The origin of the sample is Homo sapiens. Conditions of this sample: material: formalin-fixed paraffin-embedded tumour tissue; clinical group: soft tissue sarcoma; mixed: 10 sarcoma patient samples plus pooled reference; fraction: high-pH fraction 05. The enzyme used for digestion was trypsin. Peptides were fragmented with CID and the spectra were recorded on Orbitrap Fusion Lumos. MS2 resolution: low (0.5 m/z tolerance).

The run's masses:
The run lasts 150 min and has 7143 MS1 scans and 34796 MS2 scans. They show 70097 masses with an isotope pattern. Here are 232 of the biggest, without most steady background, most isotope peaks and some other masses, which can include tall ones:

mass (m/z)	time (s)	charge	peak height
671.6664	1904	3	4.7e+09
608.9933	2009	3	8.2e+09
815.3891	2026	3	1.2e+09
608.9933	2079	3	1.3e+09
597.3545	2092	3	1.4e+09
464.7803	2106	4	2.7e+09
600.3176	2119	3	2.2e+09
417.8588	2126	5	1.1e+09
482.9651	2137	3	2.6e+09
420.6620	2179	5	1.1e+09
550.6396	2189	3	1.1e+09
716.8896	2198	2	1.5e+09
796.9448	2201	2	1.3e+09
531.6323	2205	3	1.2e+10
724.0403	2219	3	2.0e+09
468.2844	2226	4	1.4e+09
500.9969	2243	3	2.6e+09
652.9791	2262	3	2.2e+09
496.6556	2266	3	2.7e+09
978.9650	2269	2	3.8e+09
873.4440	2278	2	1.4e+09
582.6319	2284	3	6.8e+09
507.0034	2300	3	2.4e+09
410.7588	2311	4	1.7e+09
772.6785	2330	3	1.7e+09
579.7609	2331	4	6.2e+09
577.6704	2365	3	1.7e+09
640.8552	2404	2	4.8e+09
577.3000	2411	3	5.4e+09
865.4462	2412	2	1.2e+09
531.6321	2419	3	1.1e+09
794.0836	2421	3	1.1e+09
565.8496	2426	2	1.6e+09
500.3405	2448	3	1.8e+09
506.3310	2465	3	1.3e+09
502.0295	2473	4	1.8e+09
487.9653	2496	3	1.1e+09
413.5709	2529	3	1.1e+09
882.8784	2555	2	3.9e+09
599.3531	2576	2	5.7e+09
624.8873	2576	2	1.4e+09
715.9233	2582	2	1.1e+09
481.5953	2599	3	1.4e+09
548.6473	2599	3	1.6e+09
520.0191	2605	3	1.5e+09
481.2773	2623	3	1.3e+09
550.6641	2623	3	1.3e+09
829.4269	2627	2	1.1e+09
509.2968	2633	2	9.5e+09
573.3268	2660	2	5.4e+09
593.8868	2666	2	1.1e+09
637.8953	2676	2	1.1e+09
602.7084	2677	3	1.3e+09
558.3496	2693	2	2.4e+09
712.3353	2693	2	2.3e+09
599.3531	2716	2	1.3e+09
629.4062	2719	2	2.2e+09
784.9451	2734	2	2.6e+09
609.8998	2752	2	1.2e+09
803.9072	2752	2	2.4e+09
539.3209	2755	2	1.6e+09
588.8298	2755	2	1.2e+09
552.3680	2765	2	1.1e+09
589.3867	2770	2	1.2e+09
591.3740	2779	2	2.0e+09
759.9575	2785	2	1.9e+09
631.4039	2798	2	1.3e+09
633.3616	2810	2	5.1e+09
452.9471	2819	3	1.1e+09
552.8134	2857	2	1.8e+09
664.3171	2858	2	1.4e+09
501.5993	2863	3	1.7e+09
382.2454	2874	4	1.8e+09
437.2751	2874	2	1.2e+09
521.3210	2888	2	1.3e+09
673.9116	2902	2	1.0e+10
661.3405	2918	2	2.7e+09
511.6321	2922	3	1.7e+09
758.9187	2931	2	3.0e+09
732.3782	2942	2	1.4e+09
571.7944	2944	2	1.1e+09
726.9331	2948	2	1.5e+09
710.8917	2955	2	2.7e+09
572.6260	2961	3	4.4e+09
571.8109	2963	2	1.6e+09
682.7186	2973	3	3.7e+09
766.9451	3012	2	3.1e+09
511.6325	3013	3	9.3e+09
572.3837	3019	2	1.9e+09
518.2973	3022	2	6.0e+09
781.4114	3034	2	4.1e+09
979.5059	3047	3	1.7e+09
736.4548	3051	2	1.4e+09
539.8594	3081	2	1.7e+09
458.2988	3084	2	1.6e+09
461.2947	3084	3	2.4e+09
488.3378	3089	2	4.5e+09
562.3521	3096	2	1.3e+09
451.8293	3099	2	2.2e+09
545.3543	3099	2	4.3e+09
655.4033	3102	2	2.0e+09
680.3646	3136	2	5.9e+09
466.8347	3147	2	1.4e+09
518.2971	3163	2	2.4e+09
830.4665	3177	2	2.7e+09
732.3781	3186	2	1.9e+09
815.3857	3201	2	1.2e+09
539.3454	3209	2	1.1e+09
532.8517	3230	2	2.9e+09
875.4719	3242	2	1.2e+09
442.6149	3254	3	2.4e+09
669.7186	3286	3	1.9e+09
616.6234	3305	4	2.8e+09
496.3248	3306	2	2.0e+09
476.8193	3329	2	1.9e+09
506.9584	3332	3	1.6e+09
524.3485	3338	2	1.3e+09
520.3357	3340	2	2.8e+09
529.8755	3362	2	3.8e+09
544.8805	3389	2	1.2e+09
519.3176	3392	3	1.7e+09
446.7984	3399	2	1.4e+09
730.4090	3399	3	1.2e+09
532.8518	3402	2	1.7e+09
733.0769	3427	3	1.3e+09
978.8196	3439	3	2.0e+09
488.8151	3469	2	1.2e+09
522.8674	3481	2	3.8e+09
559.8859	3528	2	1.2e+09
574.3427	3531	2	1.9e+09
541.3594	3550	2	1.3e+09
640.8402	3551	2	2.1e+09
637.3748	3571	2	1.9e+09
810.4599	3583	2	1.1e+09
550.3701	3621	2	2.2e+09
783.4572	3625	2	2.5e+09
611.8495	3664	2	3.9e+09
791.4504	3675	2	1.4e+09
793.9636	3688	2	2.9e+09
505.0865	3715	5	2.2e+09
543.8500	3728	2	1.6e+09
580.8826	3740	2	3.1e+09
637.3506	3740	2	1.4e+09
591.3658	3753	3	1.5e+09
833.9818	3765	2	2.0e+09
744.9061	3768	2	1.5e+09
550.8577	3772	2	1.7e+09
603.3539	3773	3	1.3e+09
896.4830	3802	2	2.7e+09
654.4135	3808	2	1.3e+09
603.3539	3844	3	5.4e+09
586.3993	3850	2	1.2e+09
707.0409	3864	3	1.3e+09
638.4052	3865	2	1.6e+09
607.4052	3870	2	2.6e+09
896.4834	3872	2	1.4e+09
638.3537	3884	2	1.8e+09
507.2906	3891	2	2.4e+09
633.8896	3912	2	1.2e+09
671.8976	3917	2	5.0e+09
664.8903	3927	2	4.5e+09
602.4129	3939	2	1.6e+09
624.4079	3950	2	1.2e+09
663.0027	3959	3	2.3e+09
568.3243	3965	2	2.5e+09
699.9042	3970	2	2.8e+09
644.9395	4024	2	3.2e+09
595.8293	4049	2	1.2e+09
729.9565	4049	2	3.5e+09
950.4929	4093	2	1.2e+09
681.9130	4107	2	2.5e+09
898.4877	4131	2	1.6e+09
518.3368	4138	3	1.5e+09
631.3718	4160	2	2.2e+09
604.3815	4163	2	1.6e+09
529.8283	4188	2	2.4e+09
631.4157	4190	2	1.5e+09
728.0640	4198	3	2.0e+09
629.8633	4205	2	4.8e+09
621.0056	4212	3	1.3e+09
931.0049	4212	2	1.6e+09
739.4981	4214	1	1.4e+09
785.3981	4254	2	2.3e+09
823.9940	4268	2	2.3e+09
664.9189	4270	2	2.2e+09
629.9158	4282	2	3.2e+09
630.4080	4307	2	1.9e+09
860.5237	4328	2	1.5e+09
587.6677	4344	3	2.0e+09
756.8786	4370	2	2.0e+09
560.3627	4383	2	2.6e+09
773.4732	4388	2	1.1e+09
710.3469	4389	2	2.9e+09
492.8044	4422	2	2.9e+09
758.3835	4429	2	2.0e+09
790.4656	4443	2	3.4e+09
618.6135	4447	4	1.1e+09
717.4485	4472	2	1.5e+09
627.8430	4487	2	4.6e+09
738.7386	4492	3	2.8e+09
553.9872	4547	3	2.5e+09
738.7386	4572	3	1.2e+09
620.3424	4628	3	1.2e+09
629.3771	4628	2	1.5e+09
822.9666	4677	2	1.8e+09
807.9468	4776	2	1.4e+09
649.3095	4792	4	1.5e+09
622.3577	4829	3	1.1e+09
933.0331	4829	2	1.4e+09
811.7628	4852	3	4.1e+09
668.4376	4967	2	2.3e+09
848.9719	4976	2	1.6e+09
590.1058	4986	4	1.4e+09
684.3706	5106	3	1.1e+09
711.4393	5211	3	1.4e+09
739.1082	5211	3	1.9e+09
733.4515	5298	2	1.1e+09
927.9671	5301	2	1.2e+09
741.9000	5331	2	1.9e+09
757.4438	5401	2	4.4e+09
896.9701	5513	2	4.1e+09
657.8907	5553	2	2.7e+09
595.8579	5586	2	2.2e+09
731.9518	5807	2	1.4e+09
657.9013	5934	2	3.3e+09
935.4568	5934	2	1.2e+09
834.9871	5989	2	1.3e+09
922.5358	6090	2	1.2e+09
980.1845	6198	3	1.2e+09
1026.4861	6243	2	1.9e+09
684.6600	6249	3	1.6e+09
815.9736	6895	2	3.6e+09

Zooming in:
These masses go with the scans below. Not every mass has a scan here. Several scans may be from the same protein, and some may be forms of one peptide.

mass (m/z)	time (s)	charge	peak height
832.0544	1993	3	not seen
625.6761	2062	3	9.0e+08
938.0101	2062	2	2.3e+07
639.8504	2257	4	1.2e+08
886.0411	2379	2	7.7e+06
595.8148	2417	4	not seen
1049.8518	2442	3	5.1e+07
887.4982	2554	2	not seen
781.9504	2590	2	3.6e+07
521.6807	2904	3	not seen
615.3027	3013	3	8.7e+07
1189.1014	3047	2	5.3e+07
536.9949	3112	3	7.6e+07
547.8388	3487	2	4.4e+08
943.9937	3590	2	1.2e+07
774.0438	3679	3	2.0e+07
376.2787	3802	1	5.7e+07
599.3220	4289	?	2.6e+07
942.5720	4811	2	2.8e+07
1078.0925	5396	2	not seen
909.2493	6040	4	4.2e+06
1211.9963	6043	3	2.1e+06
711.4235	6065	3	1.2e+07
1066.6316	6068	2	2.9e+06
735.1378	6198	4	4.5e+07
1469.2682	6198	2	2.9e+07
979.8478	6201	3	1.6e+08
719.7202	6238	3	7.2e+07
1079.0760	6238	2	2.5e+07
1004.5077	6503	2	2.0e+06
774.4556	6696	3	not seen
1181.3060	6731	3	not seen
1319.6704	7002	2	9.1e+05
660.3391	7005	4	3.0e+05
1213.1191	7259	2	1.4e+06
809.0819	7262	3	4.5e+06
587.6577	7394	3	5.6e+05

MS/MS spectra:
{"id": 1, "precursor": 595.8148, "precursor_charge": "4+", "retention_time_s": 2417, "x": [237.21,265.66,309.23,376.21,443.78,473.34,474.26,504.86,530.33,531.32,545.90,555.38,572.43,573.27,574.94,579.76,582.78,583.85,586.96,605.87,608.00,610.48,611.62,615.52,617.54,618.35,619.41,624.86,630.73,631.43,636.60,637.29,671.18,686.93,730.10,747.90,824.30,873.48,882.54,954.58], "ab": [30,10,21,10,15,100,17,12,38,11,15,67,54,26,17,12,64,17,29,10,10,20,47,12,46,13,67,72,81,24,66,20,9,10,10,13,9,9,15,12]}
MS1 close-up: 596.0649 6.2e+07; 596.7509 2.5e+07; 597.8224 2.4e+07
Assignments:
y1 376.21
y2 473.34
y2 2+ 237.21
y3 530.33
y3 2+ 265.66
y4 617.54
y4 2+ 309.23
y7 2+ 443.78
y10 2+ 572.43
y11 2+ 608.00
y12 2+ 636.60
y13 2+ 686.93
b12 2+ 619.41
b15 2+ 747.90
b18 2+ 882.54
b20 2+ 954.58
b11-H2O 2+ 574.94
b12-H2O 2+ 610.48
b18-H2O 2+ 873.48
y2 13C 474.26
y3 13C 531.32
y4 13C 618.35
Candidates, best first:
#1 (+229.16)-DGPP(+15.99)GPAGNTGAP(+15.99)GSP(+15.99)GVSGPK(+229.16)	35%
From: Collagen alpha-1(III) chain (COL3A1, P02461), if the peptide is right

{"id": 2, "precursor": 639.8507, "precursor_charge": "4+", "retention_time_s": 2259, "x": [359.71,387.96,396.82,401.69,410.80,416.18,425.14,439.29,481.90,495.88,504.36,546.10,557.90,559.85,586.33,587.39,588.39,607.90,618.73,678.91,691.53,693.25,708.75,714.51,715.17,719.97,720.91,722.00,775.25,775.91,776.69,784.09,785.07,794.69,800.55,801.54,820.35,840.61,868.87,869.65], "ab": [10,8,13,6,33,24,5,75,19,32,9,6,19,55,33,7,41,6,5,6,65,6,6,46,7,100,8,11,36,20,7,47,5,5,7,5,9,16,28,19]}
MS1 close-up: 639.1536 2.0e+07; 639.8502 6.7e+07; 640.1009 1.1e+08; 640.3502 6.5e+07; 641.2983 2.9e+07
Assignments:
y4 2+ 359.71
y8 2+ 557.90
y11 2+ 691.53
y12 2+ 719.97
y13 2+ 784.09
y14 2+ 840.61
y15 2+ 868.87
y19 3+ 714.51
b2 416.18
b4 586.33
b6 820.35
b6 2+ 410.80
b7 2+ 439.29
b8 2+ 495.88
b9 2+ 559.85
b10 2+ 588.39
b12 2+ 693.25
b13 2+ 722.00
b4 13C 587.39
Candidates, best first:
#1 (+229.16)-GEP(+15.99)GPHGIQGPIGPP(+15.99)GEEGK(+229.16)R	65%
From: Collagen alpha-2(V) chain (COL5A2, P05997), if the peptide is right

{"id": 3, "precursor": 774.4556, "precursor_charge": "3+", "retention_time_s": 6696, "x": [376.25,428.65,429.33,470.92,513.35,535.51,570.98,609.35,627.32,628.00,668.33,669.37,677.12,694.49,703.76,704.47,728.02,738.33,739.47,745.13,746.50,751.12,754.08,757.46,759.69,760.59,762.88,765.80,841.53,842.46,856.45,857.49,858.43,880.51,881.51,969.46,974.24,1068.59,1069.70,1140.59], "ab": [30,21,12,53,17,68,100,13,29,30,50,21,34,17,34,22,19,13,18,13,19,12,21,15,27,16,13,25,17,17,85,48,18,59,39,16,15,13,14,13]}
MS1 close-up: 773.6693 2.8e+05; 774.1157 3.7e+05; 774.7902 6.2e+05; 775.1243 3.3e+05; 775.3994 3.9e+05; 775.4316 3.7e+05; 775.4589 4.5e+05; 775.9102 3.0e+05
Assignments:
y1 376.25
y2 513.35
y5 856.45
y5 2+ 428.65
y6 969.46
y7 1068.59
b5 841.53
b7 1069.70
b8 1140.59
b8 2+ 570.98
b10 2+ 677.12
b9 2+ or y9 2+ 627.32
y5 13C 857.49
Candidates, best first:
#1 (+229.16)-QIQELVEAIVLPMN(+0.98)HK(+229.16)	90%
From: 26S proteasome regulatory subunit 6A (PSMC3, P17980)

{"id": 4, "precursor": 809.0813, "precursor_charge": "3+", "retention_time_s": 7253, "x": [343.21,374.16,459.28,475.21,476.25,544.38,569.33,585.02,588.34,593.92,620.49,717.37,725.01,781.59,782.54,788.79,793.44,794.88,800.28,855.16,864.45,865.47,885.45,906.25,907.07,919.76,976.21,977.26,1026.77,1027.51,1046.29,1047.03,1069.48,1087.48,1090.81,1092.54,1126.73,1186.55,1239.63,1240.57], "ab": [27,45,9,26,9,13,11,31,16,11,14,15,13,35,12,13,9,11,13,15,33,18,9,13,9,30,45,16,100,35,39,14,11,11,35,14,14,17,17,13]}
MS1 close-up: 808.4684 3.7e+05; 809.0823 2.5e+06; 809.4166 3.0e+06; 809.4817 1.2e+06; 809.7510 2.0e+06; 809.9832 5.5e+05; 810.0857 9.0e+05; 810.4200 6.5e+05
Assignments:
y4 374.16
y5 475.21
y6 588.34
y7 717.37
y8 864.45
y10 1092.54
y11 1239.63
y11 2+ 620.49
b1 343.21
b3 569.33
b7 885.45
b9 1087.48
b9 2+ 544.38
b10 1186.55
b10 2+ 593.92
b12 2+ 725.01
b13 2+ 781.59
b14 2+ 855.16
b15 2+ 919.76
b16 2+ 976.21
b17 2+ 1026.77
b19 2+ 1090.81
b9-H2O 1069.48
b10-H2O 2+ 585.02
b18-H2O 2+ 1046.29
y5 13C 476.25
y8 13C 865.47
y11 13C 1240.57
Candidates, best first:
#1 (+229.16)-IPESGGDN(+0.98)SVFDIFELTGAAR	95%
From: Thrombospondin-1 (THBS1, P07996)

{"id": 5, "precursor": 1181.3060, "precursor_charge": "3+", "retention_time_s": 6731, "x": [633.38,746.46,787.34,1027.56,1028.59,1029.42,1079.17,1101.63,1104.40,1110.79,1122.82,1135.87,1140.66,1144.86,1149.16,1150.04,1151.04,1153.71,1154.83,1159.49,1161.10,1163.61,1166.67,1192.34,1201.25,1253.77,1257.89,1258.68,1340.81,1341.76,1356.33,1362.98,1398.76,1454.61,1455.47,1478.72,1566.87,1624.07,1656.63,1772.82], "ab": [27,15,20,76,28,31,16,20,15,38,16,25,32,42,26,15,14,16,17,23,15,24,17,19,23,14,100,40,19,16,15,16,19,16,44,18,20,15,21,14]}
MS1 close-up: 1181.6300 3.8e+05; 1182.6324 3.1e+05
Assignments:
y3 633.38
y4 746.46
y7 1027.56
y8 1140.66
y9 1253.77
y10 1340.81
b5 787.34
b15 1772.82
b19 2+ 1144.86
b20 2+ 1201.25
b21 2+ 1257.89
b23 2+ 1362.98
b25 2+ 1454.61
y19-H2O 2+ 1161.10
y7 13C 1028.59
y10 13C 1341.76
Candidates, best first:
#1 (+229.16)-GC(+57.02)PNEPNFGSLSALVYQHSIIPLALPC(+57.02)K(+229.16) with an M+1 precursor	40%
#2 (+229.16)-GC(+57.02)PNEPNFGSLSALVYQ(+0.98)HSIIPLALPC(+57.02)K(+229.16)	25%
#3 (+229.16)-GC(+57.02)PNEPN(+0.98)FGSLSALVYQHSIIPLALPC(+57.02)K(+229.16)	20%
From: Tensin-1 (TNS1, Q9HBL0)

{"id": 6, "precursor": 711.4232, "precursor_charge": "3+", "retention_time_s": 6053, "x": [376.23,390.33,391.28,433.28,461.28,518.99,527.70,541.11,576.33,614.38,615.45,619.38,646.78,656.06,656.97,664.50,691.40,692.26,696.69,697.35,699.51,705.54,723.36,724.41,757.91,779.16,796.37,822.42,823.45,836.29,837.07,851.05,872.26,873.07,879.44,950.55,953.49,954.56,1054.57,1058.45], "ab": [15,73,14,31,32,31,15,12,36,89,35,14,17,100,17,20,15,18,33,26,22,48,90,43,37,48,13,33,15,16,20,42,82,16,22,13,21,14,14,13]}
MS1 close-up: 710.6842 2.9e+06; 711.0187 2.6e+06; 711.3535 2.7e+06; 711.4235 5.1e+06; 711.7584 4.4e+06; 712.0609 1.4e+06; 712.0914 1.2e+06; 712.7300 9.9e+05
Assignments: none made
Candidates, best first: not identified

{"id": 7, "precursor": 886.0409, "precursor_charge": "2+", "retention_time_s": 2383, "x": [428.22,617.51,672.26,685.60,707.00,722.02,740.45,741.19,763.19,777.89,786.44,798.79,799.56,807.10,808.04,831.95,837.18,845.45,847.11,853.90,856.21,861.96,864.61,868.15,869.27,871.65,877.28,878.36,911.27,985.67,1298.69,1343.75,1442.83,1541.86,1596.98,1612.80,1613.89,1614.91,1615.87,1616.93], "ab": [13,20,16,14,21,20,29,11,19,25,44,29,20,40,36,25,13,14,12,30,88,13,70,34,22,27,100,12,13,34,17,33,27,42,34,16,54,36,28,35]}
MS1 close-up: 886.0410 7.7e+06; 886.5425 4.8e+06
Assignments: none made
Candidates, best first: unknown

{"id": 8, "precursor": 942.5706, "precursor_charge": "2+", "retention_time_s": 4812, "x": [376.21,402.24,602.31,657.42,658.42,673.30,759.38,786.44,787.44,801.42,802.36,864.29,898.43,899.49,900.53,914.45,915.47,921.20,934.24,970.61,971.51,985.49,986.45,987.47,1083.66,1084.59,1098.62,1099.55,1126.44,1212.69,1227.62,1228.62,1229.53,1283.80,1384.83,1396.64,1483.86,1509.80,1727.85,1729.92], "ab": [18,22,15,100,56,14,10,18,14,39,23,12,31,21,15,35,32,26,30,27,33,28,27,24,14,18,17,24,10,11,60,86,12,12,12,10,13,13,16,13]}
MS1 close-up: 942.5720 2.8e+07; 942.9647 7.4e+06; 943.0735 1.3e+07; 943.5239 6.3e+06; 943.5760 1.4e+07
Assignments:
y1 376.21
y4 657.42
y5 786.44
y6 899.49
y7 970.61
y8 1083.66
b2 402.24
b4 602.31
b5 673.30
b6 801.42
b7 914.45
b8 985.49
b9 1098.62
b10 1227.62
y4 13C 658.42
b6 13C 802.36
y6 13C 900.53
Candidates, best first:
#1 (+229.16)-GDVTAQIALQ(+0.98)PALK(+229.16)	99%
From: Superoxide dismutase [Mn], mitochondrial (SOD2, P04179)

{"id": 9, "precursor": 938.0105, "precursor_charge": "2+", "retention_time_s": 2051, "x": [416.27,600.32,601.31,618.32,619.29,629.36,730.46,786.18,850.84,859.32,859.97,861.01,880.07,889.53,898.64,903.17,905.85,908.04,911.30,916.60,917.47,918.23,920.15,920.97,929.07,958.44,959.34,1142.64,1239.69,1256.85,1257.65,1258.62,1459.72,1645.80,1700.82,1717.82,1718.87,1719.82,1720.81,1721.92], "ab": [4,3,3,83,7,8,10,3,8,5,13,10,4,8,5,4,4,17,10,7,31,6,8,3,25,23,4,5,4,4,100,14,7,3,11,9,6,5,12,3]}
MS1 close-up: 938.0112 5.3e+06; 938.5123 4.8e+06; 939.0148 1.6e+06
Assignments:
y6 618.32
y10 958.44
y13 1459.72
y13 2+ 730.46
b2 416.27
b5 917.47
b8 1142.64
b9 1257.65
b9 2+ 629.36
b14 1700.82
b14 2+ 850.84
y6-H2O 600.32
y6-NH3 601.31
b9-H2O 1239.69
a5 889.53
p-H2O 2+ 929.07
y6 13C 619.29
y10 13C 959.34
b9 13C 1258.62
Candidates, best first:
#1 (+229.16)-GESGK(+229.16)PGAN(+0.98)GLSGER	99%
From: Collagen alpha-1(III) chain (COL3A1, P02461)

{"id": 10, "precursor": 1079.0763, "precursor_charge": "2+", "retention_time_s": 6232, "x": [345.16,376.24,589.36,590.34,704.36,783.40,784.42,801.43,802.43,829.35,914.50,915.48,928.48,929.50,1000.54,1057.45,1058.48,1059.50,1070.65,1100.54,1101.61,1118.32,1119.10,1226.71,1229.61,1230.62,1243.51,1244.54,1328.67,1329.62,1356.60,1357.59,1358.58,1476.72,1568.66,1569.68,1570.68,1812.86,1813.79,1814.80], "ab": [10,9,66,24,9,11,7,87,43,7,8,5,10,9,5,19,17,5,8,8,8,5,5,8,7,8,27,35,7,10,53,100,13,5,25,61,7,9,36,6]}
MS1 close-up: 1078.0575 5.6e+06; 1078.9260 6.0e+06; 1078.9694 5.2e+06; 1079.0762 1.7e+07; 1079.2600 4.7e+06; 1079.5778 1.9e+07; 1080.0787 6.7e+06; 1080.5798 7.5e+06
Assignments:
y1 376.24
y3 589.36
y4 704.36
y5 801.43
y6 914.50
y7 1100.54
y8 1229.61
y13 1812.86
b1 345.16
b5 829.35
b6 928.48
b7 1057.45
b8 1243.51
b9 1356.60
b11 1568.66
y5-H2O 783.40
y3 13C 590.34
y5 13C 802.43
y6 13C 915.48
Candidates, best first:
#1 (+229.16)-N(+0.98)SSYFVEWIPN(+0.98)NVK(+229.16)	95%
From: Tubulin beta chain (TUBB, P07437) (or a close relative)

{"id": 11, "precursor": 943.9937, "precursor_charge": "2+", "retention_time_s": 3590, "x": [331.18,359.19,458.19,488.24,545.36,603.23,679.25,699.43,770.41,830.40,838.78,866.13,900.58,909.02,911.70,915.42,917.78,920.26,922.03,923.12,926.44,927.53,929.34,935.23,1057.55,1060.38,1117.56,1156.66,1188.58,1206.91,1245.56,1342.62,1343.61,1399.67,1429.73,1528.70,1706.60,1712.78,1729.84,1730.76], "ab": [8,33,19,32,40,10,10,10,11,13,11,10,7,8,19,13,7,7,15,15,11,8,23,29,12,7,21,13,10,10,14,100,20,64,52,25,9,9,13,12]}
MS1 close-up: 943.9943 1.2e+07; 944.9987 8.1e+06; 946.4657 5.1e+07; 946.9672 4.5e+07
Assignments:
y4 488.24
y5 603.23
y7 830.40
y9 1060.38
y10 1117.56
y11 1188.58
y12 1245.56
y13 1342.62
y14 1429.73
y15 1528.70
b1 359.19
b2 458.19
b3 545.36
b5 699.43
b6 770.41
b9 1057.55
b10 1156.66
b12 1399.67
b15 1712.78
a1 331.18
a8 900.58
p-H2O 2+ 935.23
y13 13C 1343.61
Candidates, best first:
#1 (+229.16)-EVSPGAGTEVQDALER	99%
From: NAD(+) hydrolase SARM1 (SARM1, Q6SZW1)

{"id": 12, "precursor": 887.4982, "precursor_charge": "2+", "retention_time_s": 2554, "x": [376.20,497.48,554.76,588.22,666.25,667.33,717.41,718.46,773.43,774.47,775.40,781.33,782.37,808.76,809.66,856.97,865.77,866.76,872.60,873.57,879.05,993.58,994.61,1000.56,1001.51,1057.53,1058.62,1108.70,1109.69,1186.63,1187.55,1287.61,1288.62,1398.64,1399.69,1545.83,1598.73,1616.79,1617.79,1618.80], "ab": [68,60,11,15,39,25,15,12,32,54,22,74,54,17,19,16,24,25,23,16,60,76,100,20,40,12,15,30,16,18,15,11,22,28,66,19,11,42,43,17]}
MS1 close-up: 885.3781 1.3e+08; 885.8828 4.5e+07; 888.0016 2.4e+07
Assignments:
y1 376.20
y4 717.41
y5 774.47
y7 1001.51
y9 1186.63
y10 1287.61
b4 588.22
b6 773.43
b7 872.60
b8 1000.56
b9 1057.53
b12 1398.64
y5 13C 775.40
b7 13C 873.57
y9 13C 1187.55
Candidates, best first:
#1 (+229.16)-GTVTGQVQGPEDK(+229.16)	99%
From: Acylphosphatase-2 (ACYP2, P14621)

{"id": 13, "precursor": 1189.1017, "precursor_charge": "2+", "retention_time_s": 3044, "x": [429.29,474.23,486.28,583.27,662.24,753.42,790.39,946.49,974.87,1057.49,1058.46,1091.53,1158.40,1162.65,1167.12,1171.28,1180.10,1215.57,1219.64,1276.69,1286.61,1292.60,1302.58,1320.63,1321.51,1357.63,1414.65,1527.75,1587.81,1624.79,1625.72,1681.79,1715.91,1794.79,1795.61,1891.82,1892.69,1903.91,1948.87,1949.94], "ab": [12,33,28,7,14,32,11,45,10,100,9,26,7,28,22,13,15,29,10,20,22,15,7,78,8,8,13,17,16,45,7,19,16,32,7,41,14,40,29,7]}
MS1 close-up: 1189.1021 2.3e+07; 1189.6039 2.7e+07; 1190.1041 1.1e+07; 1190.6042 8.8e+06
Assignments:
y4 474.23
y6 662.24
y7 790.39
y10 1057.49
y11 1158.40
y12 1215.57
y13 1286.61
y14 1357.63
y15 1414.65
y16 1527.75
y17 1624.79
y18 1681.79
y19 1794.79
y20 1891.82
y20 2+ 946.49
y21 1948.87
y21 2+ 974.87
b3 429.29
b4 486.28
b5 583.27
b7 753.42
b11 1091.53
b12 1162.65
b13 1219.64
b14 1320.63
b17 1587.81
b18 1715.91
b20 1903.91
b14-H2O 1302.58
a14 1292.60
p-H2O 2+ 1180.10
y10 13C 1058.46
b14 13C 1321.51
y17 13C 1625.72
y19 13C 1795.61
y20 13C 1892.69
y21 13C 1949.94
Candidates, best first:
#1 (+229.16)-GAAGPP(+15.99)GPP(+15.99)GAAGTPGLQGMP(+15.99)GER	70%
From: Collagen alpha-1(III) chain (COL3A1, P02461), if the peptide is right

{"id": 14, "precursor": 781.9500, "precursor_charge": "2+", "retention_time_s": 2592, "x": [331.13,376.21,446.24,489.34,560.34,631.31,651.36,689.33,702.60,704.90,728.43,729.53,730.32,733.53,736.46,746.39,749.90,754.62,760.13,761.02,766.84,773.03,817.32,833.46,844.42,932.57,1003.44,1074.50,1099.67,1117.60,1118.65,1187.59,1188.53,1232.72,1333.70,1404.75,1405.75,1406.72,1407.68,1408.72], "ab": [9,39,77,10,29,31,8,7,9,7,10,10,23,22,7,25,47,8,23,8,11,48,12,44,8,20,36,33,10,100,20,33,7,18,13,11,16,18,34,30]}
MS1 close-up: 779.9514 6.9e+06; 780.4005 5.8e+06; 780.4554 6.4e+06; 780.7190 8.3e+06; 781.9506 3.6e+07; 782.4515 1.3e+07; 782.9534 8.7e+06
Assignments:
y1 376.21
y2 489.34
y3 560.34
y4 689.33
y5 746.39
y6 833.46
y7 932.57
y9 1117.60
y10 1232.72
b1 331.13
b2 446.24
b4 631.31
b5 730.32
b6 817.32
b8 1003.44
b9 1074.50
b10 1187.59
y5-H2O 728.43
y9-H2O 1099.67
p-H2O 2+ 773.03
y9 13C 1118.65
b10 13C 1188.53
Candidates, best first:
#1 (+229.16)-TDGQVSGEAIK(+229.16)	99%
From: Versican core protein (VCAN, P13611)

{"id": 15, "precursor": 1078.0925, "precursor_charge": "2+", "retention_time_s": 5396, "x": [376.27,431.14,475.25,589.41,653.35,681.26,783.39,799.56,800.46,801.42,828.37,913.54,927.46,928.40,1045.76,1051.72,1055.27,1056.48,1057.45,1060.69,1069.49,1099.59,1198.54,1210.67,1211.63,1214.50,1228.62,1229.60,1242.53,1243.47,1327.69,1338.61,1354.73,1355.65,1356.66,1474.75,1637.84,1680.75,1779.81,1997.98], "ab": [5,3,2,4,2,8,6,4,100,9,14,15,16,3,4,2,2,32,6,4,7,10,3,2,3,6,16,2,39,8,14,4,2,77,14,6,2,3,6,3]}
Assignments:
y1 376.27
y2 475.25
y3 589.41
y5 800.46
y6 913.54
y7 1099.59
y8 1228.62
y9 1327.69
y10 1474.75
y11 1637.84
b2 431.14
b4 681.26
b5 828.37
b6 927.46
b7 1056.48
b8 1242.53
b9 1355.65
b12 1680.75
b13 1779.81
y5-NH3 783.39
y8-H2O 1210.67
y8-NH3 1211.63
b9-NH3 1338.61
a4 653.35
a8 1214.50
y5 13C 801.42
b6 13C 928.40
b7 13C 1057.45
y8 13C 1229.60
b8 13C 1243.47
b9 13C 1356.66
Candidates, best first:
#1 (+229.16)-NSSYFVEWIPNNVK(+229.16)	99%
From: Tubulin beta chain (TUBB, P07437) (or a close relative)

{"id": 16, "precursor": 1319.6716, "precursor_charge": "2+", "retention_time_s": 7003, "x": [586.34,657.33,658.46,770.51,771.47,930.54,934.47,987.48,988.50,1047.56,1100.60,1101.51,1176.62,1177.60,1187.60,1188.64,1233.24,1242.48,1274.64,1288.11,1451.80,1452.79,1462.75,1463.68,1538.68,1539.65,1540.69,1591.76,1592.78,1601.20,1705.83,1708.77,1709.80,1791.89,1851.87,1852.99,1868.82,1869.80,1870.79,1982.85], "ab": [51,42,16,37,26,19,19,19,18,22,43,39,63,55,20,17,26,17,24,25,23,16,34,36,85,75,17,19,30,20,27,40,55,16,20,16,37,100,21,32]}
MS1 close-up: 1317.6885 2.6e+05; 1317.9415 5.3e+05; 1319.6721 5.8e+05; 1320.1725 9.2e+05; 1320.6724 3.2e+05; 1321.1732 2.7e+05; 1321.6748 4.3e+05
Assignments:
y8 934.47
y9 1047.56
y10 1176.62
y12 1451.80
y13 1538.68
y15 1708.77
y16 1868.82
b3 586.34
b4 657.33
b5 770.51
b6 930.54
b7 987.48
b8 1100.60
b9 1187.60
b11 1462.75
b12 1591.76
b14 1791.89
y11-NH3 1274.64
y16-NH3 1851.87
b4 13C 658.46
y10 13C 1177.60
b9 13C 1188.64
y12 13C 1452.79
b11 13C 1463.68
y13 13C 1539.65
y16-NH3 13C 1852.99
Candidates, best first:
#1 (+229.16)-DLQAIC(+57.02)GISC(+57.02)DELSSMVLELR	99%
From: Thrombospondin-1 (THBS1, P07996)

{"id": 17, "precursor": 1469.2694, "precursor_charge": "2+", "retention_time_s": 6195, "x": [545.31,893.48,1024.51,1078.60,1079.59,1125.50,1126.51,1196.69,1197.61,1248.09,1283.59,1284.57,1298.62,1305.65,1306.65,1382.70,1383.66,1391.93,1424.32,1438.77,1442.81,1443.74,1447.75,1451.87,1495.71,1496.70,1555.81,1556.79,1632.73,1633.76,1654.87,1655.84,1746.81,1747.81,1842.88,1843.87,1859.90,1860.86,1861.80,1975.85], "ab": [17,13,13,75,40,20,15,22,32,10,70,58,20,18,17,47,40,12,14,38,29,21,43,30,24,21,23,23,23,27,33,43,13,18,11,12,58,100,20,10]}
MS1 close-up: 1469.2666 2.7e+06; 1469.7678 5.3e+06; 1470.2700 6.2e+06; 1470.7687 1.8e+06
Assignments:
y8 893.48
y9 1024.51
y10 1125.50
y11 1196.69
y12 1283.59
y13 1382.70
y14 1495.71
y15 1632.73
y16 1746.81
y17 1859.90
y23 2+ 1248.09
y24 2+ 1298.62
b3 545.31
b8 1078.60
b10 1305.65
b11 1442.81
b12 1555.81
b13 1654.87
y17-NH3 1842.88
b8 13C 1079.59
y10 13C 1126.51
y12 13C 1284.57
b10 13C 1306.65
y13 13C 1383.66
b11 13C 1443.74
y14 13C 1496.70
b12 13C 1556.79
y15 13C 1633.76
b13 13C 1655.84
y17-NH3 13C 1843.87
Candidates, best first:
#1 (+229.16)-LTTPTYGDLNHLVSATMSGVTTC(+57.02)LR	99%
From: Tubulin beta chain (TUBB, P07437) (or a close relative)

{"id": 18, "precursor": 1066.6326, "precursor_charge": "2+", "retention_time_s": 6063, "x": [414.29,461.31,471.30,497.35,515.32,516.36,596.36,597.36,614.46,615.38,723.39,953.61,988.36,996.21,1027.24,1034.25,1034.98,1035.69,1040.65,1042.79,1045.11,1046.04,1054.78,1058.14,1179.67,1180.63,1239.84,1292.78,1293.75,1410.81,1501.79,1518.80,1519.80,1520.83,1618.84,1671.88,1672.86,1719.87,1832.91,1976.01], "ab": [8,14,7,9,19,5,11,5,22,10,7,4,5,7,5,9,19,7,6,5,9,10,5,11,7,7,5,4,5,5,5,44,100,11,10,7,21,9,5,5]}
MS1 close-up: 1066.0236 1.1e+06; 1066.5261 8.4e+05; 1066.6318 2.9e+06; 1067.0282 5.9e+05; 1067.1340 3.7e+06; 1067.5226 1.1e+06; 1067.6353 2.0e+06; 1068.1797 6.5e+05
Assignments: none made
Candidates, best first: unknown

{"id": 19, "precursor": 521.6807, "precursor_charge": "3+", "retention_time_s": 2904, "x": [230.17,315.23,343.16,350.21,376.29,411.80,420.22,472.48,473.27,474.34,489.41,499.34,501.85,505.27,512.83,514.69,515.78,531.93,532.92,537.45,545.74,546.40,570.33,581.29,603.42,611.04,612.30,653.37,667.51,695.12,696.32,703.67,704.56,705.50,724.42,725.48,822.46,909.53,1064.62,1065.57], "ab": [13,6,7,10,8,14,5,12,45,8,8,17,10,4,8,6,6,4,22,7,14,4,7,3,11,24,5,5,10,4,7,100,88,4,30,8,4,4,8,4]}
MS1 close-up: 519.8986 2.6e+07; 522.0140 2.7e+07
Assignments:
y1 376.29
y2 473.27
y4 2+ 350.21
y7 1064.62
y7 2+ 532.92
b2 499.34
b3 612.30
b6 2+ 489.41
b7 2+ 545.74
p-H2O 3+ 515.78
y2 13C 474.34
y7 13C 1065.57
Candidates, best first:
#1 (+229.16)-RLLHN(+0.98)ILPK(+229.16)	95%
From: Adenylate cyclase type 5 (ADCY5, O95622) (or a close relative)

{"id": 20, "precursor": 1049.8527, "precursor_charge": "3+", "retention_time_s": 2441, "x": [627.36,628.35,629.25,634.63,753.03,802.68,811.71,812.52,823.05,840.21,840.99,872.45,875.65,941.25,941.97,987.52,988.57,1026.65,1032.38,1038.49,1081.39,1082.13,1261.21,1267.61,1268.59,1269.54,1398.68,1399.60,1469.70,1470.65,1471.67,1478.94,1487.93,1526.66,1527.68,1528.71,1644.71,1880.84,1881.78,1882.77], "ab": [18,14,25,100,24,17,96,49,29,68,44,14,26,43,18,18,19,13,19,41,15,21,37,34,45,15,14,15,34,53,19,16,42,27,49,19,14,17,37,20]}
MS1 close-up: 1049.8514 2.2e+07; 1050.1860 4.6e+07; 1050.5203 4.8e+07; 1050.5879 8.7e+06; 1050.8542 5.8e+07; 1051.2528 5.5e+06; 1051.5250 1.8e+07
Assignments:
y6 627.36
y9 872.45
y13 1267.61
y13 2+ 634.63
y17 2+ 811.71
y18 2+ 840.21
y19 2+ 875.65
y24 2+ 1081.39
b5 629.25
b9 987.52
b14 1398.68
b15 1469.70
b16 1526.66
b20 1880.84
b20 2+ 941.25
b27 2+ 1261.21
b21-H2O 2+ 988.57
Candidates, best first:
#1 (+229.16)-GPTGSP(+15.99)GTSGPP(+15.99)GSAGPP(+15.99)GSP(+15.99)GPQGSTGPQGIR	30%
From: Collagen alpha-2(V) chain (COL5A2, P05997), if the peptide is right

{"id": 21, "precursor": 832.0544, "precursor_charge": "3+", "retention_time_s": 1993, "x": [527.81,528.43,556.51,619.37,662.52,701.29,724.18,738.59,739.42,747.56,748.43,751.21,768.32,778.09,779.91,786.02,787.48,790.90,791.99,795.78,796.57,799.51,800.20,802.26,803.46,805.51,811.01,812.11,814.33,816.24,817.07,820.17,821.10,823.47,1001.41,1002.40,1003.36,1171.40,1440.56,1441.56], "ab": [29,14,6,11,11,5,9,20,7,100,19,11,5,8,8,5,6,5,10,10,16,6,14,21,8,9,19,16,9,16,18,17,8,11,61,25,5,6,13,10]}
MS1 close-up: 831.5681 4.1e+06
Assignments:
y6 619.37
y8 787.48
y11 2+ 527.81
y12 2+ 556.51
y14 2+ 662.52
y16 2+ 747.56
b5 701.29
b6 816.24
b8 1001.41
b10 1171.40
b13 1440.56
b15-H2O 2+ 817.07
b8 13C 1002.40
b13 13C 1441.56
Candidates, best first:
#1 (+229.16)-GDP(+15.99)GEDGQP(+15.99)GPDGPP(+15.99)GPAGTTGQR	35%
From: Collagen alpha-2(V) chain (COL5A2, P05997), if the peptide is right

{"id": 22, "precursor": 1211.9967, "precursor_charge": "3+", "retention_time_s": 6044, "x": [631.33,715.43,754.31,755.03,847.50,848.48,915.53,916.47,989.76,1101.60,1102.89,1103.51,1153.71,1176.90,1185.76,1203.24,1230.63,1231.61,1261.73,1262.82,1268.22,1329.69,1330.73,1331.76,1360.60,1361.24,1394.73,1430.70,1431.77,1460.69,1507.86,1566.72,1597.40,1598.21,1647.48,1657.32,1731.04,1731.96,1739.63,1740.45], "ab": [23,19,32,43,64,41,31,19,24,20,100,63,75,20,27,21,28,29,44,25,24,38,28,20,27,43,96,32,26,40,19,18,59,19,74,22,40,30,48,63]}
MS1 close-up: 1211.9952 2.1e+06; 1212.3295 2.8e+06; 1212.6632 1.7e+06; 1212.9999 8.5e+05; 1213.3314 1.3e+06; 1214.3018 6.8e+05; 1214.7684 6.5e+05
Assignments:
y7 847.50
y9 1261.73
y9 2+ 631.33
y11 1507.86
y15 2+ 989.76
y17 2+ 1102.89
y22 2+ 1360.60
y24 2+ 1460.69
b5 715.43
b7 915.53
b9 1101.60
b10 1230.63
b11 1329.69
b12 1430.70
b22 2+ 1394.73
b27-H2O 2+ or b27-NH3 2+ 1657.32
y7 13C 848.48
b7 13C 916.47
y9 13C 1262.82
b11 13C 1330.73
b12 13C 1431.77
Candidates, best first:
#1 (+229.16)-IVSGEAESVEVTPENLQDFVGK(+229.16)PVFTVER	90%
From: Lon protease homolog, mitochondrial (LONP1, P36776)

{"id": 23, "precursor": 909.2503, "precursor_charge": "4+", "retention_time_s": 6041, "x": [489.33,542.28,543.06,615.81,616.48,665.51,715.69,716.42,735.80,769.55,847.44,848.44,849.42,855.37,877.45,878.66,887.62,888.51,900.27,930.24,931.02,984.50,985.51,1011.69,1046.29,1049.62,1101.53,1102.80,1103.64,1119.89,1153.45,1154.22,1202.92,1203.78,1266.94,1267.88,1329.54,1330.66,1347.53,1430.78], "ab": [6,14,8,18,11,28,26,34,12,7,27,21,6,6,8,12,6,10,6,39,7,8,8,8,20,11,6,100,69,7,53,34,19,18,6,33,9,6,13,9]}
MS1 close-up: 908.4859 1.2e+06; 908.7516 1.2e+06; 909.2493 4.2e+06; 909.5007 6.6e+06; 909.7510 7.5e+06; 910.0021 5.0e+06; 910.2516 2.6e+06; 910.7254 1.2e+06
The same neutral mass as scan 22, at another charge and at about the same time. Shared peaks include scan 22's b9, b11, b12, y7 and y17 2+.
Assignments:
y7 847.44
y17 2+ 1102.80
y17 3+ 735.80
y18 2+ 1153.45
y19 2+ 1202.92
b9 1101.53
b10 2+ 615.81
b11 1329.54
b11 2+ 665.51
b12 1430.78
b8-H2O 984.50
a7 887.62
b11 13C 1330.66
Candidates, best first:
#1 (+229.16)-IVSGEAESVEVTPENLQDFVGK(+229.16)PVFTVER	60%
From: Lon protease homolog, mitochondrial (LONP1, P36776), if the peptide is right

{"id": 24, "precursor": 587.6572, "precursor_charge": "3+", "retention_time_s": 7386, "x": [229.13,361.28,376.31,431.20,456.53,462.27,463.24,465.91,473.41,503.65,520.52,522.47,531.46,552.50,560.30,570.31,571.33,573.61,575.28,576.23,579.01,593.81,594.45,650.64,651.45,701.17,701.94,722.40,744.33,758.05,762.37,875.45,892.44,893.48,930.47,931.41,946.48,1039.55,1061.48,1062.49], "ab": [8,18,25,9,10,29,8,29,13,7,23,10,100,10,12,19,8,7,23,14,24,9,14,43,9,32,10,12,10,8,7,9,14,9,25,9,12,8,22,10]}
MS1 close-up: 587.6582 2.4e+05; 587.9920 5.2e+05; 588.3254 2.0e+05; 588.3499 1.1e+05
Assignments:
y3 361.28
y4 462.27
y5 575.28
y6 722.40
b2 456.53
b6 892.44
b7 1039.55
b7 2+ 520.52
b8 2+ 593.81
b9 2+ 650.64
b10 2+ 701.17
y4 13C 463.24
b6 13C 893.48
Candidates, best first:
#1 (+229.16)-LLSSFDFFLTDAR	99%
From: Ribosomal L1 domain-containing protein 1 (RSL1D1, O76021)

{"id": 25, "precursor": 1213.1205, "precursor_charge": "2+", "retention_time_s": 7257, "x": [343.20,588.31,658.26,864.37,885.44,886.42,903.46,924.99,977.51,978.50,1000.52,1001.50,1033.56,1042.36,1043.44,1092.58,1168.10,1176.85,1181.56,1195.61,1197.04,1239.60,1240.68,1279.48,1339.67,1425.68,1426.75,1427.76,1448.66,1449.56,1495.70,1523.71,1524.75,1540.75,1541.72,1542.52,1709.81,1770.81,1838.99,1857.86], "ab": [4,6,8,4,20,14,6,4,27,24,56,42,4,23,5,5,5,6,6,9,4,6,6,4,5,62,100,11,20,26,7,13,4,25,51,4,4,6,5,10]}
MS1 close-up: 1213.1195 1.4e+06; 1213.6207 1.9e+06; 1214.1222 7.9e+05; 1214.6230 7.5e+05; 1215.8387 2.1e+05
The same neutral mass as scan 4, at another charge and at about the same time. Shared peaks include scan 4's b1, b7, y6, y8, y10 and y11.
Assignments:
y6 588.31
y8 864.37
y9 977.51
y10 1092.58
y11 1239.60
y13 1425.68
y14 1540.75
y20 2+ 1042.36
b1 343.20
b7 885.44
b8 1000.52
b12 1448.66
y14-NH3 1523.71
b7 13C 886.42
b8 13C 1001.50
y11 13C 1240.68
y14-NH3 13C 1524.75
Candidates, best first:
#1 (+229.16)-IPESGGDN(+0.98)SVFDIFELTGAAR	90%
From: Thrombospondin-1 (THBS1, P07996)

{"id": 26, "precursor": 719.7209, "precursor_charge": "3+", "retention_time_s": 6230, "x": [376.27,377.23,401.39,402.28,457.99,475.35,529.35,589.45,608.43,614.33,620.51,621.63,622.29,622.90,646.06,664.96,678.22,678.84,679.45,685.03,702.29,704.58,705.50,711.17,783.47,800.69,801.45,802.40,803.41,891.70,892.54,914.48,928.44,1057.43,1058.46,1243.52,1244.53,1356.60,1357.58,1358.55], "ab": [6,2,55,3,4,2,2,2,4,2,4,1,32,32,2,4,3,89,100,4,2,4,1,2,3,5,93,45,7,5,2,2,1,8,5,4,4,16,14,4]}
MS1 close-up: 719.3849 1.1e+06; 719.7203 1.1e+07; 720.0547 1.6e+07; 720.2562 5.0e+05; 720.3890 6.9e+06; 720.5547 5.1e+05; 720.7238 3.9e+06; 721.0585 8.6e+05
The same neutral mass as scan 10, at another charge and at about the same time. The peaks in common include that scan's b7, b8, b9, y1, y3, y4, y5 and y6.
Assignments:
y1 376.27
y2 475.35
y3 589.45
y4 704.58
y5 801.45
y5 2+ 401.39
y6 914.48
y6 2+ 457.99
y9 2+ 664.96
b6 928.44
b7 1057.43
b7 2+ 529.35
b8 1243.52
b8 2+ 622.29
b9 1356.60
b9 2+ 678.84
b13 2+ 891.70
y5-H2O 783.47
y1 13C 377.23
y4 13C 705.50
y5 13C 802.40
b7 13C 1058.46
b8 13C 1244.53
b9 13C 1357.58
Candidates, best first:
#1 (+229.16)-N(+0.98)SSYFVEWIPN(+0.98)NVK(+229.16)	80%
#2 (+229.16)-N(+0.98)SSYFVEWIPNN(+0.98)VK(+229.16)	10%
Positional isomers that this scan does not fully resolve.
From: Tubulin beta chain (TUBB, P07437) (or a close relative)

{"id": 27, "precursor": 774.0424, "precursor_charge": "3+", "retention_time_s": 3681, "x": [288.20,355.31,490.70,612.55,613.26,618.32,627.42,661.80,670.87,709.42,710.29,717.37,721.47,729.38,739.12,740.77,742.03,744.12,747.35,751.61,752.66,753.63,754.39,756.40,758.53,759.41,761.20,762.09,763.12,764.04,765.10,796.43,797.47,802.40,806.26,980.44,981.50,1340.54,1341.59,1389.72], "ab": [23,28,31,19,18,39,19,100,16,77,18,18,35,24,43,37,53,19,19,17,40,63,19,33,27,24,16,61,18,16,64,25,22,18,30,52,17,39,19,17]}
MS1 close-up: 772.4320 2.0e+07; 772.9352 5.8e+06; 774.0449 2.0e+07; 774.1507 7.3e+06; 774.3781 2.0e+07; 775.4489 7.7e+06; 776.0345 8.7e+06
Assignments:
y6 612.55
y7 709.42
y7 2+ 355.31
y8 796.43
y10 980.44
y10 2+ 490.70
y13 2+ 613.26
b9 2+ 627.42
b10 1340.54
b10 2+ 670.87
b13 2+ 806.26
b10-H2O 2+ 661.80
y7 13C 710.29
b10 13C 1341.59
Candidates, best first:
#1 (+229.16)-EAFEEMEGTSPSSPPPSGVR	90%
From: Tensin-1 (TNS1, Q9HBL0)

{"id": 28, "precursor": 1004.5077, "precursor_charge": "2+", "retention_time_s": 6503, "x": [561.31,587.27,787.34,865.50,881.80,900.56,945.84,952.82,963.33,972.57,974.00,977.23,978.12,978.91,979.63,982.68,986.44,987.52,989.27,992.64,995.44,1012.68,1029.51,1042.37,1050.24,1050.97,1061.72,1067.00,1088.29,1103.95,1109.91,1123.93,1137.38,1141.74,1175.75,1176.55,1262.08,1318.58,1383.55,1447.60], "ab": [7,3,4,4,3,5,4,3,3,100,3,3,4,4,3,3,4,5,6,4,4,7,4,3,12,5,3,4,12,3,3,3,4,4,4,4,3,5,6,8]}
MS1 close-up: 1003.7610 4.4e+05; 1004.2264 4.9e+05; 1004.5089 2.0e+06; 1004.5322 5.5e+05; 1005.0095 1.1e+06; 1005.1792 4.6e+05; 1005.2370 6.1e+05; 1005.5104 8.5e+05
Assignments:
y4 561.31
b3 587.27
b5 787.34
b6 900.56
b7 1029.51
b8 1176.55
b11 1447.60
p-H2O 2+ 995.44
Candidates, best first:
#1 (+229.16)-DLEEALEM(+15.99)GVDWSLR	90%
From: RNA-splicing ligase RtcB homolog (RTCB, Q9Y3I0)

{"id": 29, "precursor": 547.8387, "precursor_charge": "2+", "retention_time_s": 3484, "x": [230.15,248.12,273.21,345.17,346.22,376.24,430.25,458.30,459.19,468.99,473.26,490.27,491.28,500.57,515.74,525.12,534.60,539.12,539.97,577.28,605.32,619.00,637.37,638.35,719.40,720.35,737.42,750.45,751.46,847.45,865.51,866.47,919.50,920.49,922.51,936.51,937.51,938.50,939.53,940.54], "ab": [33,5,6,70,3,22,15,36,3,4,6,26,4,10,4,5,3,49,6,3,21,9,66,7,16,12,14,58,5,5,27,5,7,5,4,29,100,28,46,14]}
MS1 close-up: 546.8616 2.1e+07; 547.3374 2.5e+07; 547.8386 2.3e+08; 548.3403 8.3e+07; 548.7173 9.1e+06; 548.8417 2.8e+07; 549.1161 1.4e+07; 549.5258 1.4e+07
Assignments:
y4 458.30
y4 2+ 230.15
y5 605.32
b2 490.27
b3 637.37
b2-NH3 473.26
p-H2O 2+ 539.12
y4 13C 459.19
b2 13C 491.28
b3 13C 638.35
Candidates, best first:
#1 (+229.16)-LM(+15.99)FVIAR	25%
From: FRAS1-related extracellular matrix protein 1 (FREM1, Q5H8C1), if the peptide is right

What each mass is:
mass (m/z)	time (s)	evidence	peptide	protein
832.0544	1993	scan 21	(+229.16)-GDP(+15.99)GEDGQP(+15.99)GPDGPP(+15.99)GPAGTTGQR (only a guess)	COL5A2, if the peptide is right
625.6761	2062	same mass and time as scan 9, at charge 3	(+229.16)-GESGK(+229.16)PGAN(+0.98)GLSGER	COL3A1
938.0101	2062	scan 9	(+229.16)-GESGK(+229.16)PGAN(+0.98)GLSGER	COL3A1
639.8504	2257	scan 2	(+229.16)-GEP(+15.99)GPHGIQGPIGPP(+15.99)GEEGK(+229.16)R (uncertain)	COL5A2, if the peptide is right
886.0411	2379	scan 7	unknown	-
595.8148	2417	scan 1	(+229.16)-DGPP(+15.99)GPAGNTGAP(+15.99)GSP(+15.99)GVSGPK(+229.16) (only a guess)	COL3A1, if the peptide is right
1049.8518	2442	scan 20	(+229.16)-GPTGSP(+15.99)GTSGPP(+15.99)GSAGPP(+15.99)GSP(+15.99)GPQGSTGPQGIR (only a guess)	COL5A2, if the peptide is right
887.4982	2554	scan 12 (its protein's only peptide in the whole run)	(+229.16)-GTVTGQVQGPEDK(+229.16)	ACYP2 (rests on one peptide)
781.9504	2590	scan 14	(+229.16)-TDGQVSGEAIK(+229.16)	VCAN
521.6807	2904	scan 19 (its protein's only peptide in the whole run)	(+229.16)-RLLHN(+0.98)ILPK(+229.16)	ADCY5 (or a close relative) (rests on one peptide)
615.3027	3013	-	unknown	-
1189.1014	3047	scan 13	(+229.16)-GAAGPP(+15.99)GPP(+15.99)GAAGTPGLQGMP(+15.99)GER (uncertain)	COL3A1, if the peptide is right
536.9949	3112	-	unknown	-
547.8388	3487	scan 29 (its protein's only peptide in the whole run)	(+229.16)-LM(+15.99)FVIAR (only a guess)	FREM1, if the peptide is right (rests on one peptide)
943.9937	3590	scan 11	(+229.16)-EVSPGAGTEVQDALER	SARM1
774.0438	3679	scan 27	(+229.16)-EAFEEMEGTSPSSPPPSGVR	TNS1
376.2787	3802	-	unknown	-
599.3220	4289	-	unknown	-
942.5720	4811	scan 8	(+229.16)-GDVTAQIALQ(+0.98)PALK(+229.16)	SOD2
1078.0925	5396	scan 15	(+229.16)-NSSYFVEWIPNNVK(+229.16)	TUBB (or a close relative)
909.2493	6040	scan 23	(+229.16)-IVSGEAESVEVTPENLQDFVGK(+229.16)PVFTVER (uncertain)	LONP1, if the peptide is right
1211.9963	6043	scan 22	(+229.16)-IVSGEAESVEVTPENLQDFVGK(+229.16)PVFTVER	LONP1
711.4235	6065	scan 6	unknown	-
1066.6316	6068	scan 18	unknown	-
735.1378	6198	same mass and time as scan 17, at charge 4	(+229.16)-LTTPTYGDLNHLVSATMSGVTTC(+57.02)LR	TUBB (or a close relative)
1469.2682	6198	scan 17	(+229.16)-LTTPTYGDLNHLVSATMSGVTTC(+57.02)LR	TUBB (or a close relative)
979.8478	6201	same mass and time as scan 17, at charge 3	(+229.16)-LTTPTYGDLNHLVSATMSGVTTC(+57.02)LR	TUBB (or a close relative)
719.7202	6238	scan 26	(+229.16)-N(+0.98)SSYFVEWIPN(+0.98)NVK(+229.16) (site uncertain)	TUBB (or a close relative)
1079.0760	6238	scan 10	(+229.16)-N(+0.98)SSYFVEWIPN(+0.98)NVK(+229.16)	TUBB (or a close relative)
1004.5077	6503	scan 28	(+229.16)-DLEEALEM(+15.99)GVDWSLR	RTCB
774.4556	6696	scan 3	(+229.16)-QIQELVEAIVLPMN(+0.98)HK(+229.16)	PSMC3
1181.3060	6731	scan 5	(+229.16)-GC(+57.02)PNEPNFGSLSALVYQHSIIPLALPC(+57.02)K(+229.16) with an M+1 precursor (modification uncertain)	TNS1
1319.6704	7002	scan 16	(+229.16)-DLQAIC(+57.02)GISC(+57.02)DELSSMVLELR	THBS1
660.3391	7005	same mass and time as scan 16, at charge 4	(+229.16)-DLQAIC(+57.02)GISC(+57.02)DELSSMVLELR	THBS1
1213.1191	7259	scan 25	(+229.16)-IPESGGDN(+0.98)SVFDIFELTGAAR	THBS1
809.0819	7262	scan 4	(+229.16)-IPESGGDN(+0.98)SVFDIFELTGAAR	THBS1
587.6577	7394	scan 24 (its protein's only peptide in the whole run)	(+229.16)-LLSSFDFFLTDAR	RSL1D1 (rests on one peptide)

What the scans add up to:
- Scans 4, 16 and 25: 2 peptides of Thrombospondin-1 (THBS1, P07996). These scans cover residues 21-41 and 265-285 of its 1170 residues.
- Scans 5 and 27: 2 peptides of Tensin-1 (TNS1, Q9HBL0). These scans cover residues 1076-1095 and 1644-1671 of its 1839 residues.
- Scans 10, 15, 17 and 26: 2 peptides of Tubulin beta chain (TUBB, P07437). These scans cover residues 217-241 and 337-350 of its 444 residues. Each could also come from a close relative.